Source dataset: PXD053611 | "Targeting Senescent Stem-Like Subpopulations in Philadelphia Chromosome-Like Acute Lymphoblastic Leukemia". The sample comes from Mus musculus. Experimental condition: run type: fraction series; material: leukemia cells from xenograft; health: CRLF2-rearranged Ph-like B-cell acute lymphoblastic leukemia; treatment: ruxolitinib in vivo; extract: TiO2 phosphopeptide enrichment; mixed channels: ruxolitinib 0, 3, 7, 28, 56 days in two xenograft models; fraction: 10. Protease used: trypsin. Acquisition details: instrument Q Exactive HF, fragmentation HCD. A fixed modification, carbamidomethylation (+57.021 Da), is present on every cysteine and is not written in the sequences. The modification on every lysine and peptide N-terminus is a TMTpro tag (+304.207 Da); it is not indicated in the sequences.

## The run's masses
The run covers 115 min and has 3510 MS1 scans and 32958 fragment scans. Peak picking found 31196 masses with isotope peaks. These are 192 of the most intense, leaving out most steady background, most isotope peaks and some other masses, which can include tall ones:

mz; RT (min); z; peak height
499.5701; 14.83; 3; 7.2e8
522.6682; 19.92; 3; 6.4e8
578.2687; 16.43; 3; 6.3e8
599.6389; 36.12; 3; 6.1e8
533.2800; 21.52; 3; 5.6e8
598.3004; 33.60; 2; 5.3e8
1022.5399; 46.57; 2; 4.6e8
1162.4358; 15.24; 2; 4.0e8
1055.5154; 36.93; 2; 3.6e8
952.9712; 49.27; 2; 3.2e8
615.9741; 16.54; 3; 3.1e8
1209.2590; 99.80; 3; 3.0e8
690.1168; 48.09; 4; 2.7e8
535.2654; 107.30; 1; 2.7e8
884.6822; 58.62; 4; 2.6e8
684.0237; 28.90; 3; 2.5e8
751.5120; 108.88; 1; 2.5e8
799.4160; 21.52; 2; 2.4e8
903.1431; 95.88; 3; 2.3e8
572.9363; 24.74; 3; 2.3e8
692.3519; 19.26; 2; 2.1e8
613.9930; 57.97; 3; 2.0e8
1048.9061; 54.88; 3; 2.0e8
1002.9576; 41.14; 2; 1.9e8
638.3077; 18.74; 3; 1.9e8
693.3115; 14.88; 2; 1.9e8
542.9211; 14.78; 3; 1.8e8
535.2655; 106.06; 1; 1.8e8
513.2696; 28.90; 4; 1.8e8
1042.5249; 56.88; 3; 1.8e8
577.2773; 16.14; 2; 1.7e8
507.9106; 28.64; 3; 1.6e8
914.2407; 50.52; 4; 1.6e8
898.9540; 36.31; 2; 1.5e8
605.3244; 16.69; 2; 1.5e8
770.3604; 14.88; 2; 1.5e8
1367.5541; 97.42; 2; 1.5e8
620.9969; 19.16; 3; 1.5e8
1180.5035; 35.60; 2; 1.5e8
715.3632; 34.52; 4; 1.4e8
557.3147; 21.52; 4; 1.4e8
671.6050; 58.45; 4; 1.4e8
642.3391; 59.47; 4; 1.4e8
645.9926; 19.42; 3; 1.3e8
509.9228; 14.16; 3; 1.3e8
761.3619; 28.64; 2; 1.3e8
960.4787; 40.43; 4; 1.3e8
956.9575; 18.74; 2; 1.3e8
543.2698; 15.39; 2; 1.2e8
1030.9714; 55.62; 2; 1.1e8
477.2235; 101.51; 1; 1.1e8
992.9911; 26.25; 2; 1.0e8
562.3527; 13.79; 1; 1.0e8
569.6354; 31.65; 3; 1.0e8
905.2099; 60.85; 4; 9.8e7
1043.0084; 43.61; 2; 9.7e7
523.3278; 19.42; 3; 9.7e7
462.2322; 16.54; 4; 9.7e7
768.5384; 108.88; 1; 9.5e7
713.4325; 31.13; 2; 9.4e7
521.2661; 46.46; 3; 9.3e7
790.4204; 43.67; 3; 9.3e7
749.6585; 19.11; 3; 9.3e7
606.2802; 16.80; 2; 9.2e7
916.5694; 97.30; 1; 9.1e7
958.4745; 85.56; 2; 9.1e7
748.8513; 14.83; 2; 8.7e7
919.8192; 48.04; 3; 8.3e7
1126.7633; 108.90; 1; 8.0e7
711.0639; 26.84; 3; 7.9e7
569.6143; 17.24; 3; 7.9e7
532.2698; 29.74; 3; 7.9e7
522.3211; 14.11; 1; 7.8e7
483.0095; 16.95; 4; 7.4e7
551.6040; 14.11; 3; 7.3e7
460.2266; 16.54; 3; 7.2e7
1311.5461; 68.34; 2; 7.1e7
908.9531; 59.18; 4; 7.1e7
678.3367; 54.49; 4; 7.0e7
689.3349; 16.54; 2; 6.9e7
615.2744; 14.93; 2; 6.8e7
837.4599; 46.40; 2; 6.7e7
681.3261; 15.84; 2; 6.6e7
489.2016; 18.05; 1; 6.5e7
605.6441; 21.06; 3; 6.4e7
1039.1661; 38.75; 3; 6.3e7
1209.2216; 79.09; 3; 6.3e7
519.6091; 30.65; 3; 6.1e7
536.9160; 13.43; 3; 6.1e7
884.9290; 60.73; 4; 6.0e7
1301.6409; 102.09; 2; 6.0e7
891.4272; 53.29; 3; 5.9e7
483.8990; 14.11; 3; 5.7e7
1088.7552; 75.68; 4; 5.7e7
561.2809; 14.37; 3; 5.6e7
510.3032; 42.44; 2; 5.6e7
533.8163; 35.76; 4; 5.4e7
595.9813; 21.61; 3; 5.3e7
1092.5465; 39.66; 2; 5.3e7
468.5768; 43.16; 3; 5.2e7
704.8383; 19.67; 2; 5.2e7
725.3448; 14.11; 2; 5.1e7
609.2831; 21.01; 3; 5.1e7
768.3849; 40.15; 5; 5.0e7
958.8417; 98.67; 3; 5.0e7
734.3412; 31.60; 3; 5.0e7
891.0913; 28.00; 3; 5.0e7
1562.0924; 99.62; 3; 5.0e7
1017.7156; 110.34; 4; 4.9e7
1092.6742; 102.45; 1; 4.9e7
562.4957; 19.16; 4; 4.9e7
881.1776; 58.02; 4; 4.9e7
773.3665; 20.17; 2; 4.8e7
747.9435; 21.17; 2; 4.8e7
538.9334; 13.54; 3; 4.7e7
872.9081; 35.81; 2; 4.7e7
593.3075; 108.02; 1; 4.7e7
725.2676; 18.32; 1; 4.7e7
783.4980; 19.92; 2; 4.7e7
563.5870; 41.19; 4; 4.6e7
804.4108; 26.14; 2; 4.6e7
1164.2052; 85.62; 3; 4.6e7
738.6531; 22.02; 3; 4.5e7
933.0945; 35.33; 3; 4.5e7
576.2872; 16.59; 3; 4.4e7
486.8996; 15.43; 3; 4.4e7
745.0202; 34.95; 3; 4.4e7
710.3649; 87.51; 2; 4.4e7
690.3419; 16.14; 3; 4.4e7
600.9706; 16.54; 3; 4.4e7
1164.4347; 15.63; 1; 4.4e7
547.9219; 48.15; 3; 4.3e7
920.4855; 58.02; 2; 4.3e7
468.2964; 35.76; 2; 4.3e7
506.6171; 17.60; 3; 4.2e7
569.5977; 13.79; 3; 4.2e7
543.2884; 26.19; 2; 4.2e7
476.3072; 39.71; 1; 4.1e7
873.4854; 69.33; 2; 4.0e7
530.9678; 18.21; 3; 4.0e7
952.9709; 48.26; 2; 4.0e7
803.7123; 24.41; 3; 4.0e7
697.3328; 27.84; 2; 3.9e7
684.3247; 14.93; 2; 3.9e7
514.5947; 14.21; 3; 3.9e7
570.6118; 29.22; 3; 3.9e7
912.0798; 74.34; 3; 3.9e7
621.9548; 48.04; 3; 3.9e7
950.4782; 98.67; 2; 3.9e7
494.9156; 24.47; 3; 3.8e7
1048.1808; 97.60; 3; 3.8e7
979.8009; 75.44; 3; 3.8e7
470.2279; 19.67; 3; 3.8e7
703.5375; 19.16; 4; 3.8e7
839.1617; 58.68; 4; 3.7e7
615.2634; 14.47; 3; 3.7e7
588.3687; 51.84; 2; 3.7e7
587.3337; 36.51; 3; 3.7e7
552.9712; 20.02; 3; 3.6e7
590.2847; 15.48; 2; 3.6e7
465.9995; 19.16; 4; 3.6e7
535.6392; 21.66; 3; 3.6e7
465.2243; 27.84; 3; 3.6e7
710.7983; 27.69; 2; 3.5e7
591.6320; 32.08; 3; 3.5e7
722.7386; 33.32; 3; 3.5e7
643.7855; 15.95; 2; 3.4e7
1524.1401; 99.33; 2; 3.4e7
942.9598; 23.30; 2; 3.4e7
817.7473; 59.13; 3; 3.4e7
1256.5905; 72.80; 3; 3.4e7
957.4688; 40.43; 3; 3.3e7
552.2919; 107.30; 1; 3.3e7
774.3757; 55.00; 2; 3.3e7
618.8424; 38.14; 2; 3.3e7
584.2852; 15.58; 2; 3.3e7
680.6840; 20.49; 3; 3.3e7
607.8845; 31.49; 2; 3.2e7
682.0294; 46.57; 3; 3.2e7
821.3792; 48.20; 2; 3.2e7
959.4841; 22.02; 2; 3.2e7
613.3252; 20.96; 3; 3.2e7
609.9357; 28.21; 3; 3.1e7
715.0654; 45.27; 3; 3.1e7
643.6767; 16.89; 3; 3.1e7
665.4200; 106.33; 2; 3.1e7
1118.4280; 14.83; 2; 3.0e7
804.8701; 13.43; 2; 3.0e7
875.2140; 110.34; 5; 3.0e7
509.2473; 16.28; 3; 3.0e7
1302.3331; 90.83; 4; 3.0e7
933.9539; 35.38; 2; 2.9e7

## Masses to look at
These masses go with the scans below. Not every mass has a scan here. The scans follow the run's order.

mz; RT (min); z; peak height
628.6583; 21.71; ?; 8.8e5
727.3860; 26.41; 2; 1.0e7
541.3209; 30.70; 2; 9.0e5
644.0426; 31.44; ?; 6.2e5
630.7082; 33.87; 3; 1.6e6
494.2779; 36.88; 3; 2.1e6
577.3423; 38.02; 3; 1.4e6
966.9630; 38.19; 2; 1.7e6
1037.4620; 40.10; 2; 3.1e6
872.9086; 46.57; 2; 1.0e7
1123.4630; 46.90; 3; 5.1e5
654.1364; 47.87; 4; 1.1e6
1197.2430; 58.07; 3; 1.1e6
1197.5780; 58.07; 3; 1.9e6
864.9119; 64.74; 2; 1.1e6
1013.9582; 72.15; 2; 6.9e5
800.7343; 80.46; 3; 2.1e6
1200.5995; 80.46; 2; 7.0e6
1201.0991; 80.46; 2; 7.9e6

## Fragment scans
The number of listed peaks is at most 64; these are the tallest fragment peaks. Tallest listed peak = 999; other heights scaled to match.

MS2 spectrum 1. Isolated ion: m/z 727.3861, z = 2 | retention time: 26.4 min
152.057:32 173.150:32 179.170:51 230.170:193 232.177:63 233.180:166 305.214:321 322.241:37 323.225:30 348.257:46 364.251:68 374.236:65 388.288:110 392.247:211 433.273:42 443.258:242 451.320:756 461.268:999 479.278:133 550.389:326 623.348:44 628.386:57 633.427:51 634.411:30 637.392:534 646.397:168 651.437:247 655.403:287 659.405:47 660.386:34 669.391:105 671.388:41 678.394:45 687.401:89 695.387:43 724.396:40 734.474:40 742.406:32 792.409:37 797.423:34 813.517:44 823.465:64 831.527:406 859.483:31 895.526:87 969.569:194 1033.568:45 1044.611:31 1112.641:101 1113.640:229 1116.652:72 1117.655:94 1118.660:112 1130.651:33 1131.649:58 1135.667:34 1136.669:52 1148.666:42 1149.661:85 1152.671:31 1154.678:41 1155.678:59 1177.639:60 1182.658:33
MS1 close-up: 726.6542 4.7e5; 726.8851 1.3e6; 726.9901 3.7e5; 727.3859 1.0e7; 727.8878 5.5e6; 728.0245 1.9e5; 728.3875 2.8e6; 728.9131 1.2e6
Proposed peptide: SS[+79.9663]PM[+15.9949]TVK
Reliability: firm
Next best: -
Peak identities:
305.214: cleaved tag
364.251: a1+
392.247: b1+
451.320: y1+
461.268: b2-H3PO4+
550.389: y2+
633.427: y3-H2O+
634.411: y3-NH3+
651.437: y3+
678.394: precursor-H3PO4++
695.387: precursor-CH4SO++
734.474: y4-CH4SO+
831.527: y5-CH4SO+
895.526: y5+

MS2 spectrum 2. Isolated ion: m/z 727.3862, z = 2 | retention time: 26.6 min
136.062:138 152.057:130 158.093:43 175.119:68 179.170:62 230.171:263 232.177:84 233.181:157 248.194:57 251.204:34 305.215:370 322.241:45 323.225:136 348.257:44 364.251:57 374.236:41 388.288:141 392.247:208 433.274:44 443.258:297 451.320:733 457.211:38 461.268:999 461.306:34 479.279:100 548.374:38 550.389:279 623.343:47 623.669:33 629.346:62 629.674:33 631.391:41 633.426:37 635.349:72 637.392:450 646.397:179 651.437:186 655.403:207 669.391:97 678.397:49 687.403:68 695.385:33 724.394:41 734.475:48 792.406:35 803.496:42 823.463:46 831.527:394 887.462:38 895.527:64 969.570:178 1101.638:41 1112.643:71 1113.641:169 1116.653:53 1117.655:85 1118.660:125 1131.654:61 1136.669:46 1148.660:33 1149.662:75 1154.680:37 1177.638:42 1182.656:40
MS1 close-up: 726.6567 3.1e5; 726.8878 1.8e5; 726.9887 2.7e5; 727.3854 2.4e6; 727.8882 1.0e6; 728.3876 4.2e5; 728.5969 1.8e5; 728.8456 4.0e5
The same precursor as scan 1 and at about the same time. Shared peaks include scan 1's b1+, y1+, y2+, y3+ and y5+.
Proposed peptide: SS[+79.9663]PM[+15.9949]TVK
Reliability: firm
Next best: -
Peak identities:
305.215: cleaved tag
364.251: a1+
392.247: b1+
451.320: y1+
461.268: b2-H3PO4+
550.389: y2+
633.426: y3-H2O+
651.437: y3+
678.397: precursor-H3PO4++
695.385: precursor-CH4SO++
734.475: y4-CH4SO+
831.527: y5-CH4SO+
895.527: y5+

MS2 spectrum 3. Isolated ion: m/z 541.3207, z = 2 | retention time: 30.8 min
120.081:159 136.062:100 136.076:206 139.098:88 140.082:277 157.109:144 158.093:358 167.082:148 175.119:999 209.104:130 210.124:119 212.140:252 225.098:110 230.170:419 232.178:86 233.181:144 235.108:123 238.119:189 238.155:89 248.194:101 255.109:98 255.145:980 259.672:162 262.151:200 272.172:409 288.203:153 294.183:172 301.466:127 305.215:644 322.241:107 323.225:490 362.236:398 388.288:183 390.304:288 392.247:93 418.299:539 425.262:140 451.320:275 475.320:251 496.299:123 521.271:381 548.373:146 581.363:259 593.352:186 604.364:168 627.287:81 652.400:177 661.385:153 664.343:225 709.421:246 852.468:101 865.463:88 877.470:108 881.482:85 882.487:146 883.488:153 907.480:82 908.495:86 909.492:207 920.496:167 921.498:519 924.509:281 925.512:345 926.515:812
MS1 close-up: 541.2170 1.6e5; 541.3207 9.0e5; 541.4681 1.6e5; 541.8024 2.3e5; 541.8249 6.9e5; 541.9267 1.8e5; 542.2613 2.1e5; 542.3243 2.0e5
Proposed peptide: IYAGTPR
Reliability: firm
Next best: -
Peak identities:
136.076: Y immonium
157.109: y1-H2O+
158.093: y1-NH3+
175.119: y1+
255.145: y2-NH3+
272.172: y2+
305.215: cleaved tag
390.304: a1+
418.299: b1+
581.363: b2+
652.400: b3+
664.343: y6+
709.421: b4+

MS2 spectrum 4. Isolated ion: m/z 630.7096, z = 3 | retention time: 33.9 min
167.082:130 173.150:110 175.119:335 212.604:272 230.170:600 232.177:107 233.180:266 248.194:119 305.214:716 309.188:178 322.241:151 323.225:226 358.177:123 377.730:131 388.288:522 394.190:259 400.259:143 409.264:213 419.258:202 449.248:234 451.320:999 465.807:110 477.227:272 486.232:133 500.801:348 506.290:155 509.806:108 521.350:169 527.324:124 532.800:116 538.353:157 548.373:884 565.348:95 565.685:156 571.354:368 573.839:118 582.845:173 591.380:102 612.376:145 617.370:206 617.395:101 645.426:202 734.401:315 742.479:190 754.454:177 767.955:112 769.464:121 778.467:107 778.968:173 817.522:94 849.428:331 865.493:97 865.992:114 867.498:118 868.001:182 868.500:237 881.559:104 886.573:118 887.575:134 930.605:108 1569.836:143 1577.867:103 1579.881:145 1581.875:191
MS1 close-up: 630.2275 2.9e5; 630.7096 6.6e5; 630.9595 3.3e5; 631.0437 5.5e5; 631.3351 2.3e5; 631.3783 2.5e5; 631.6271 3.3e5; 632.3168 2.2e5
Proposed peptide: NSLDDSAKK
Reliability: firm
Next best: -
Peak identities:
305.214: cleaved tag
419.258: b1+
451.320: y1+
506.290: b2+
521.350: y4++
591.380: a3+
734.401: b4+
849.428: b5+

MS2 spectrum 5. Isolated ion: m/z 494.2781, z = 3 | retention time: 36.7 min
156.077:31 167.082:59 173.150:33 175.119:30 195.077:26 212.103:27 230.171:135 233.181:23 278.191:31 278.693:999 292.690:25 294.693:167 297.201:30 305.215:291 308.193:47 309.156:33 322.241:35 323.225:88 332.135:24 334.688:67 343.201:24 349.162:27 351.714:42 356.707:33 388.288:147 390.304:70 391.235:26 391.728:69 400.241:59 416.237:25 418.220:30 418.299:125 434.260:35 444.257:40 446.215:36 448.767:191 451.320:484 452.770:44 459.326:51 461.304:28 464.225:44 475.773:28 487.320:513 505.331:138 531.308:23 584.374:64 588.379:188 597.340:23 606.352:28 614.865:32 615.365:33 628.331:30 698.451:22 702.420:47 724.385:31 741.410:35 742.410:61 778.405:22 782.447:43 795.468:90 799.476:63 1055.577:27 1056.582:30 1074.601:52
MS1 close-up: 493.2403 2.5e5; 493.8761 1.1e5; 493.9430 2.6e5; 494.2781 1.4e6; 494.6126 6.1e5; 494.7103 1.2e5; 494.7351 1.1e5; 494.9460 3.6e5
Proposed peptide: LS[+79.9663]PPNHK
Reliability: firm
Next best: -
Peak identities:
212.103: int(PN)
294.693: y2++
305.215: cleaved tag
309.156: int(PPN)
343.201: y3-NH3++
349.162: int(PNH)
351.714: y3++
390.304: a1+
391.728: y4-NH3++
400.241: y4++
418.299: b1+
446.215: int(PPNH)
448.767: y5++
451.320: y1+
487.320: b2-H3PO4+
584.374: b3-H3PO4+
588.379: y2+
702.420: y3+
782.447: y4-NH3+
795.468: b5-H3PO4+
799.476: y4+

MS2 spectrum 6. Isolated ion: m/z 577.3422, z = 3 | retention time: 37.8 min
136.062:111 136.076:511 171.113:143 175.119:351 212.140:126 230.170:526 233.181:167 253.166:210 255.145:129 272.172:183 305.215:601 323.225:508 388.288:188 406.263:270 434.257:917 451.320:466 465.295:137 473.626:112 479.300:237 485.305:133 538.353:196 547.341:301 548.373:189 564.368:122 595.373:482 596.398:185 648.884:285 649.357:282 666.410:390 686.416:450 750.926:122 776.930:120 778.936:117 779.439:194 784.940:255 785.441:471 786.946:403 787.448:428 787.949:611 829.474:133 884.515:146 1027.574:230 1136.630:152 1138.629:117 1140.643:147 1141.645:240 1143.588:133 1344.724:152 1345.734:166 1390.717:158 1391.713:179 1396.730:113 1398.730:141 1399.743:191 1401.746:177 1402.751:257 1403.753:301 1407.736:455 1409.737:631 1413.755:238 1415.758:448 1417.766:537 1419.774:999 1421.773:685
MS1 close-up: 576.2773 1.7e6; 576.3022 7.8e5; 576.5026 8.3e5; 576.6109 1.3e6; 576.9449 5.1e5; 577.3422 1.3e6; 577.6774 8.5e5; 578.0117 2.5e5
Proposed peptide: EIRPTYAGSK
Reliability: firm
Next best: -
Peak identities:
136.076: Y immonium
305.215: cleaved tag
406.263: a1+
434.257: b1+
451.320: y1+
538.353: y2+
547.341: b2+
595.373: y3+
648.884: y9++
666.410: y4+
686.416: b3-NH3+
829.474: y5+
884.515: b5-NH3+
1027.574: y7+

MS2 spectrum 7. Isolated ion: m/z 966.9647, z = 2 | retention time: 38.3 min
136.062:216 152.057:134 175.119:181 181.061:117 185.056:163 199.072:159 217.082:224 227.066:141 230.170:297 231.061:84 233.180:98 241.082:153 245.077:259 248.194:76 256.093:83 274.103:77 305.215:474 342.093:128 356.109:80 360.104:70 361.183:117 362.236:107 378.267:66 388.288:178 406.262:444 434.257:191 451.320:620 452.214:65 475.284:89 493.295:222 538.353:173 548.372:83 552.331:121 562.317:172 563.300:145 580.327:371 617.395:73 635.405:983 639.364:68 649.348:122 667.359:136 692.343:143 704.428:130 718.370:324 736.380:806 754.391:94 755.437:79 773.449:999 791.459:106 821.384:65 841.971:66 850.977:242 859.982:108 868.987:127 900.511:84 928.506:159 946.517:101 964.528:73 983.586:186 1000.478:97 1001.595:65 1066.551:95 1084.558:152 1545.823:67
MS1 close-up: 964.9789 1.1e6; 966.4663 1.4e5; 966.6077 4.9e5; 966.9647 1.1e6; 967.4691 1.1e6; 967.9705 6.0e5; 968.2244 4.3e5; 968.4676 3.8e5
Proposed peptide: TSSSS[+79.9663]PLSS[+79.9663]PSK
Reliability: good
Next best: -
Peak identities:
305.215: cleaved tag
378.267: a1+
406.262: b1+
451.320: y1+
475.284: b2-H2O+
493.295: b2+
538.353: y2+
552.331: a3+
562.317: b3-H2O+
580.327: b3+
617.395: y3-H2O+
635.405: y3+
639.364: a4+
649.348: b4-H2O+
667.359: b4+
704.428: y4-H3PO4+
736.380: b5-H3PO4+
791.459: y5-H3PO4+
946.517: b7-H3PO4+
1001.595: y7-H3PO4+

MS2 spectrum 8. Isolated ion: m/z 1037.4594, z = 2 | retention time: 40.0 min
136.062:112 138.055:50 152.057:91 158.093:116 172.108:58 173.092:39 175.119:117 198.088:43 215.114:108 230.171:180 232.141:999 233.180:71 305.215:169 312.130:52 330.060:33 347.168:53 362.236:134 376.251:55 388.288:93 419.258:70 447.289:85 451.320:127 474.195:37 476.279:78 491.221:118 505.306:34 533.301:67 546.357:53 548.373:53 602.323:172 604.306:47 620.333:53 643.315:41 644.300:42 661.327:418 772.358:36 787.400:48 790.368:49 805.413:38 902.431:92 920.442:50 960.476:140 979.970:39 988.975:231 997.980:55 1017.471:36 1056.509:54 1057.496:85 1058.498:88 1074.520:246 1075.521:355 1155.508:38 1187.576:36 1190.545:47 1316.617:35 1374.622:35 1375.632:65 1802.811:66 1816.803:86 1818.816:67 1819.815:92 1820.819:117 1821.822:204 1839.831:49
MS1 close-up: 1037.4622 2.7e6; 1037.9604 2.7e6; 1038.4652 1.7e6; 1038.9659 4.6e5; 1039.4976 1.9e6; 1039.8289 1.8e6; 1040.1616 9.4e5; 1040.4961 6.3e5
Proposed peptide: GGGGS[+79.9663]GQDNGLEGLGSDGR
Reliability: firm
Next best: -
Peak identities:
158.093: y1-NH3+
175.119: y1+
215.114: y2-NH3+
232.141: y2+
305.215: cleaved tag
347.168: y3+
362.236: b1+
419.258: b2+
474.195: y5-NH3+
476.279: b3+
491.221: y5+
505.306: a4+
533.301: b4+
602.323: b5-H3PO4+
604.306: y6+
643.315: y7-H2O+
644.300: y7-NH3+
661.327: y7+
772.358: y8-H2O+
787.400: b7-H3PO4+
790.368: y8+
902.431: b8-H3PO4+
960.476: y10+
1056.509: y11-H2O+
1057.496: y11-NH3+
1058.498: y11-NH3+ 13C
1074.520: y11+
1374.622: y14+

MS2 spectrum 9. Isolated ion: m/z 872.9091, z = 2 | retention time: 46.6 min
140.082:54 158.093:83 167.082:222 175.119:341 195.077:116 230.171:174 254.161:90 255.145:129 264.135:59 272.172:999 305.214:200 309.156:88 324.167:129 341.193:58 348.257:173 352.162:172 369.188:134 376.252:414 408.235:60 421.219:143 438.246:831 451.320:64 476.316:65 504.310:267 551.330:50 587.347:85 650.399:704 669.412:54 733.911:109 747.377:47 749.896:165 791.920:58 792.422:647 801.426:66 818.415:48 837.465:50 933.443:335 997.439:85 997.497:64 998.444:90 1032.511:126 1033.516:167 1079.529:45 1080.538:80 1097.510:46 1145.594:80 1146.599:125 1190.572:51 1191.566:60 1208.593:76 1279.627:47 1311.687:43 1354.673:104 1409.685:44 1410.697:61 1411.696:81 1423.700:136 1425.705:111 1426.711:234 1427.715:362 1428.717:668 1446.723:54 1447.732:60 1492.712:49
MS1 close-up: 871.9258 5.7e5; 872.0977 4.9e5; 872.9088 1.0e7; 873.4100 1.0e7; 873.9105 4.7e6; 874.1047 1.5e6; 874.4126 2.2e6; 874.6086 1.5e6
Proposed peptide: AQM[+15.9949]CADVLPS[+79.9663]PR
Reliability: firm
Next best: -
Peak identities:
158.093: y1-NH3+
175.119: y1+
254.161: y2-H2O+
255.145: y2-NH3+
272.172: y2+
305.214: cleaved tag
341.193: y3-H3PO4+
348.257: a1+
376.252: b1+
438.246: y4-H3PO4+
476.316: a2+
504.310: b2+
551.330: y5-H3PO4+
587.347: b3-CH4SO+
650.399: y6-H3PO4+
747.377: b4-CH4SO+
818.415: b5-CH4SO+
933.443: b6-CH4SO+
997.439: b6+
998.444: b6+ 13C
1032.511: b7-CH4SO+
1145.594: b8-CH4SO+

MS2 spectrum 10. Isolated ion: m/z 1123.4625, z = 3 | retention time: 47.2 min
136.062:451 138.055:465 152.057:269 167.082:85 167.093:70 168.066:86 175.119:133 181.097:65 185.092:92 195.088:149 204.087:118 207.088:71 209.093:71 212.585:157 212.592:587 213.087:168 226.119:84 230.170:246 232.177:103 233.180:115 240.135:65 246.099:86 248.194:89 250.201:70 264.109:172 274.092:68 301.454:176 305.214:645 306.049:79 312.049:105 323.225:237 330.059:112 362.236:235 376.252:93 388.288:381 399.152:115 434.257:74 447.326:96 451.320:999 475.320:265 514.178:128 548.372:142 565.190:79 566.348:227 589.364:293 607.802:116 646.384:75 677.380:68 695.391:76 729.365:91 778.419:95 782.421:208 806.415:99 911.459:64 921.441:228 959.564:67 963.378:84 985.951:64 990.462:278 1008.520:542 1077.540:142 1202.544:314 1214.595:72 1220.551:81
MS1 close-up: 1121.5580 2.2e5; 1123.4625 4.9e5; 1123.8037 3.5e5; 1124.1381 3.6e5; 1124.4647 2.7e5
Proposed peptide: GLNGCDS[+79.9663]PDPDADDSVGHS[+79.9663]PESEDK
Reliability: firm
Next best: -
Peak identities:
305.214: cleaved tag
362.236: b1+
399.152: int(DPDA)
447.326: a2+
451.320: y1+
475.320: b2+
514.178: int(PDADD)
566.348: y2+
589.364: b3+
607.802: y8-H3PO4++
646.384: b4+
677.380: y3-H2O+
695.391: y3+
729.365: y11-H3PO4++
778.419: a5+
782.421: y4+
806.415: b5+
911.459: y5+
921.441: b6+
985.951: y16-H3PO4++
990.462: b7-H3PO4+
1008.520: y6+
1077.540: y7-H3PO4+
1202.544: b9-H3PO4+
1214.595: y8-H3PO4+

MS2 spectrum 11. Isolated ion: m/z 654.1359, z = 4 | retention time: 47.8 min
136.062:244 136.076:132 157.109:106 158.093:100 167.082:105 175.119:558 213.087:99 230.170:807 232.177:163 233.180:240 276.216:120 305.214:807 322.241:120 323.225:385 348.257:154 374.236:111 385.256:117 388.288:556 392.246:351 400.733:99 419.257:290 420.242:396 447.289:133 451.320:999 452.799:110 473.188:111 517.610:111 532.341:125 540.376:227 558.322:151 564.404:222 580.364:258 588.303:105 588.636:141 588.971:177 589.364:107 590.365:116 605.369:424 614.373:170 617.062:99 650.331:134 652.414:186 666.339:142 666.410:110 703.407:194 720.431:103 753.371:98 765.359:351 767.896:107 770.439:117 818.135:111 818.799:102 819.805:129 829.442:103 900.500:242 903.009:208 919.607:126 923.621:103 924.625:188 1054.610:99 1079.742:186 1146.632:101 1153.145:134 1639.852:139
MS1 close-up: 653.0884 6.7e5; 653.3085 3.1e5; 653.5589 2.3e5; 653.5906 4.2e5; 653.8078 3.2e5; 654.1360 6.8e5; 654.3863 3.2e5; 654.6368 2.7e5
Proposed peptide: SEEDSSYKPVKK
Reliability: good
Next best: -
Peak identities:
136.076: Y immonium
305.214: cleaved tag
392.246: b1+
451.320: y1+
540.376: y4++
617.062: y8+++
650.331: b3+
765.359: b4+
767.896: b8++
1079.742: y4+

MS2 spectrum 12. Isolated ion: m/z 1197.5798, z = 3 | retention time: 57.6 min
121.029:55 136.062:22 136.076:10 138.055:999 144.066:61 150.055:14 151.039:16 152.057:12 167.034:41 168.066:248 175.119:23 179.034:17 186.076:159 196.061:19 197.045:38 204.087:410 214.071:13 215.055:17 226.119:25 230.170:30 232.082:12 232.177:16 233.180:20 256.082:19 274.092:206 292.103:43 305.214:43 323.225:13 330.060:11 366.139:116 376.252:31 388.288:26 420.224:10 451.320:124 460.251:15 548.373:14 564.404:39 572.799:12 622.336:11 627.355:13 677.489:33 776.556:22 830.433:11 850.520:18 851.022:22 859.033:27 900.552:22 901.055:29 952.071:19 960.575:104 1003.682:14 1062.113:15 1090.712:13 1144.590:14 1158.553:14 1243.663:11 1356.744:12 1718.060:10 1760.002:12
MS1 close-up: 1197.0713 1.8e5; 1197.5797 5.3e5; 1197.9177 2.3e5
Proposed peptide: AN[+1872.6505]HSGAVVLLK with an M+1 precursor
Reliability: good
Next best: -
Peak identities:
138.055: HexNAc fragment
144.066: HexNAc fragment
168.066: HexNAc-2H2O
186.076: HexNAc-H2O
204.087: HexNAc
274.092: NeuAc-H2O
292.103: NeuAc
305.214: cleaved tag
366.139: HexHexNAc
376.252: b1+
451.320: y1+
564.404: y2+
627.355: b3+
677.489: y3+
776.556: y4+
859.033: Y0++
960.575: Y1++
1003.682: y7+
1062.113: Y2++
1090.712: y8+

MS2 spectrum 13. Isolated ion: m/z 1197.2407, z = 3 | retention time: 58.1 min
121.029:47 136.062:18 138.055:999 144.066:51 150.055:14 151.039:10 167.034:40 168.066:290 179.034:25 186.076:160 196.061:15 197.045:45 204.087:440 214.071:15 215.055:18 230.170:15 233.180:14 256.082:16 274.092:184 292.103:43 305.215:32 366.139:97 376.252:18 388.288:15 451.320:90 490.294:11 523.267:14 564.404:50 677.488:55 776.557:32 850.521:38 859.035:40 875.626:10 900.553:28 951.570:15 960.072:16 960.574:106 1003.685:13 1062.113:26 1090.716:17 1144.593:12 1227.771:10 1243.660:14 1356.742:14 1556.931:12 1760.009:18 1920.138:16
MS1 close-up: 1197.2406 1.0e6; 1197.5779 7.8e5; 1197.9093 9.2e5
Proposed peptide: AN[+1872.6505]HSGAVVLLK
Reliability: good
Next best: -
Peak identities:
138.055: HexNAc fragment
144.066: HexNAc fragment
168.066: HexNAc-2H2O
186.076: HexNAc-H2O
204.087: HexNAc
274.092: NeuAc-H2O
292.103: NeuAc
305.215: cleaved tag
366.139: HexHexNAc
376.252: b1+
451.320: y1+
490.294: b2+
564.404: y2+
677.488: y3+
776.557: y4+
859.035: Y0++
875.626: y5+
960.574: Y1++
1003.685: y7+
1062.113: Y2++
1090.716: y8+
1227.771: y9+
1920.138: Y1+

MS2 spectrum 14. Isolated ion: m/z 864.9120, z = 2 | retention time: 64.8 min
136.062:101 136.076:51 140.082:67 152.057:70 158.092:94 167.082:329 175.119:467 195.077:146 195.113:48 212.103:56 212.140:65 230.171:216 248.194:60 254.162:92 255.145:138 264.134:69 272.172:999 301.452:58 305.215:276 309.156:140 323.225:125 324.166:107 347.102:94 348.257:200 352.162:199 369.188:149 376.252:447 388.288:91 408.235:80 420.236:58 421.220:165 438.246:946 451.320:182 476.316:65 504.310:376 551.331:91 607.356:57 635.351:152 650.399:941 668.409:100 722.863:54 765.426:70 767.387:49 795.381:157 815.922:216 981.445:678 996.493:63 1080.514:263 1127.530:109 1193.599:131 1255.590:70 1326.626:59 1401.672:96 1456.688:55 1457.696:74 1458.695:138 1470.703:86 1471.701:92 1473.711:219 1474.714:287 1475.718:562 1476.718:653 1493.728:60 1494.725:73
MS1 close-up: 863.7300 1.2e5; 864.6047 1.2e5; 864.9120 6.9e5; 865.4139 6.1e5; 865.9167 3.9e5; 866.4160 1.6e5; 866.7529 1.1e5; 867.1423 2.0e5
Relative to scan 9, this peptide measures about 15.99 Da lighter. Recurring here: scan 9's b1+, b2+, y1+ and y2+. Shifted by that mass: scan 9's b6+ to 981.445.
Proposed peptide: AQMCADVLPS[+79.9663]PR
Reliability: firm
Next best: -
Peak identities:
158.092: y1-NH3+
175.119: y1+
254.162: y2-H2O+
255.145: y2-NH3+
272.172: y2+
305.215: cleaved tag
347.102: int(CAD)
348.257: a1+
376.252: b1+
438.246: y4-H3PO4+
476.316: a2+
504.310: b2+
551.331: y5-H3PO4+
607.356: a3+
635.351: b3+
650.399: y6-H3PO4+
765.426: y7-H3PO4+
767.387: a4+
795.381: b4+
815.922: precursor-H3PO4++
981.445: b6+
996.493: y9-H3PO4+
1080.514: b7+
1127.530: y10-H3PO4+
1193.599: b8+
1255.590: y11-H3PO4+

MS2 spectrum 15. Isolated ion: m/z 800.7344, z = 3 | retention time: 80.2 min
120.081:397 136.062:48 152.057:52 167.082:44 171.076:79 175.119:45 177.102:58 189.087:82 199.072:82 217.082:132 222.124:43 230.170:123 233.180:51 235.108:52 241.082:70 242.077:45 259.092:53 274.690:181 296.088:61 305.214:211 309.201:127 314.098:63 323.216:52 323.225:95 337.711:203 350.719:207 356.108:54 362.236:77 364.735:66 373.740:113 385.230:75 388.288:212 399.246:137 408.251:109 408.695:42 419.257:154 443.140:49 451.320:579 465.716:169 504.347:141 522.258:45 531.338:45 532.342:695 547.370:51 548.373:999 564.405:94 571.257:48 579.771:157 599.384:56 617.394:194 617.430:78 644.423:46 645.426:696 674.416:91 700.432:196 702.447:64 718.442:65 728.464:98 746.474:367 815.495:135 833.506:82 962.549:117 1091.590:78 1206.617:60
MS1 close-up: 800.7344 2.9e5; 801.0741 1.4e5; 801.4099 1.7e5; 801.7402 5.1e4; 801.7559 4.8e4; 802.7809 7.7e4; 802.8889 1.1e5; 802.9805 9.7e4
Proposed peptide: GGLLTSEEDSGFSTS[+79.9663]PK
Reliability: firm
Next best: -
Peak identities:
120.081: F immonium
171.076: int(TS-H2O)
189.087: int(TS)
199.072: int(SE-H2O)
217.082: int(SE)
235.108: int(FS)
241.082: int(EE-H2O)
259.092: int(EE)
274.690: y2++
305.214: cleaved tag
309.201: y3-H3PO4++
362.236: b1+
419.257: b2+
451.320: y1+
504.347: a3+
532.342: b3+
548.373: y2+
617.394: y3-H3PO4+
617.430: a4+
645.426: b4+
718.442: y4-H3PO4+
728.464: b5-H2O+
746.474: b5+
815.495: b6-H2O+
833.506: b6+
962.549: b7+
1091.590: b8+
1206.617: b9+

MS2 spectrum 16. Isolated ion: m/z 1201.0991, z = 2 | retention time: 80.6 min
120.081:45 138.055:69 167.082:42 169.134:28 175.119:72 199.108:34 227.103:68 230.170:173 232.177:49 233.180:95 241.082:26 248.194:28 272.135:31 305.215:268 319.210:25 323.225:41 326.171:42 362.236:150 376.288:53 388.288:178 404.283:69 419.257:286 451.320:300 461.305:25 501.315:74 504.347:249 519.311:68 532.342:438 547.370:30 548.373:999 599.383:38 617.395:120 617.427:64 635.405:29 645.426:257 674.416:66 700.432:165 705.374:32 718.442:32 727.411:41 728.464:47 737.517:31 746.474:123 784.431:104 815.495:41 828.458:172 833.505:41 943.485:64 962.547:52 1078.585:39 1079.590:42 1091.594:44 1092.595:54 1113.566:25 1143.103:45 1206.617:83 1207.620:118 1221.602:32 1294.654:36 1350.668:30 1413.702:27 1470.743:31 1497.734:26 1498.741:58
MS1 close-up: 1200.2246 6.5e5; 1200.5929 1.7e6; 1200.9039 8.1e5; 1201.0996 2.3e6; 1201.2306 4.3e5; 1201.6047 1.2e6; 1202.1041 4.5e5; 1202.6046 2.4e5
Proposed peptide: GGLLTSEEDSGFSTS[+79.9663]PK with an M+1 precursor
Reliability: tentative
Next best: GGLLTSEEDSGFST[+79.9663]SPK with an M+1 precursor (speculative); GGLLTSEEDSGFS[+79.9663]TSPK with an M+1 precursor (speculative)
Peak identities (top candidate):
120.081: F immonium
305.215: cleaved tag
362.236: b1+
419.257: b2+
451.320: y1+
504.347: a3+
532.342: b3+
548.373: y2+
617.395: y3-H3PO4+
617.427: a4+
645.426: b4+
718.442: y4-H3PO4+
728.464: b5-H2O+
746.474: b5+
815.495: b6-H2O+
833.505: b6+
962.547: b7+
1091.594: b8+
1092.595: b8+ 13C
1206.617: b9+
1207.620: b9+ 13C
1350.668: b11+
1497.734: b12+
1498.741: b12+ 13C

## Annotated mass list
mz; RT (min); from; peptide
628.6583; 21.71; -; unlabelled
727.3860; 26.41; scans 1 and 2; SS[+79.9663]PM[+15.9949]TVK
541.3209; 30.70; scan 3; IYAGTPR
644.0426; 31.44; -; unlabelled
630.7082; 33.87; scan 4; NSLDDSAKK
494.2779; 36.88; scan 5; LS[+79.9663]PPNHK
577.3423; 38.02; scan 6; EIRPTYAGSK
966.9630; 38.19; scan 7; TSSSS[+79.9663]PLSS[+79.9663]PSK
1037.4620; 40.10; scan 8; GGGGS[+79.9663]GQDNGLEGLGSDGR
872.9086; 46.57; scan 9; AQM[+15.9949]CADVLPS[+79.9663]PR
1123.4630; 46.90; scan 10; GLNGCDS[+79.9663]PDPDADDSVGHS[+79.9663]PESEDK
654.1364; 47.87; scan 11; SEEDSSYKPVKK
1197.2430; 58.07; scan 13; AN[+1872.6505]HSGAVVLLK
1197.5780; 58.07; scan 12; AN[+1872.6505]HSGAVVLLK with an M+1 precursor
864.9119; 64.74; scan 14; AQMCADVLPS[+79.9663]PR
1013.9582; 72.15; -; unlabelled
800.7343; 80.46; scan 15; GGLLTSEEDSGFSTS[+79.9663]PK
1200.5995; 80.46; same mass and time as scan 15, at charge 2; GGLLTSEEDSGFSTS[+79.9663]PK
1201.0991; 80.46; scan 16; GGLLTSEEDSGFSTS[+79.9663]PK with an M+1 precursor (site uncertain)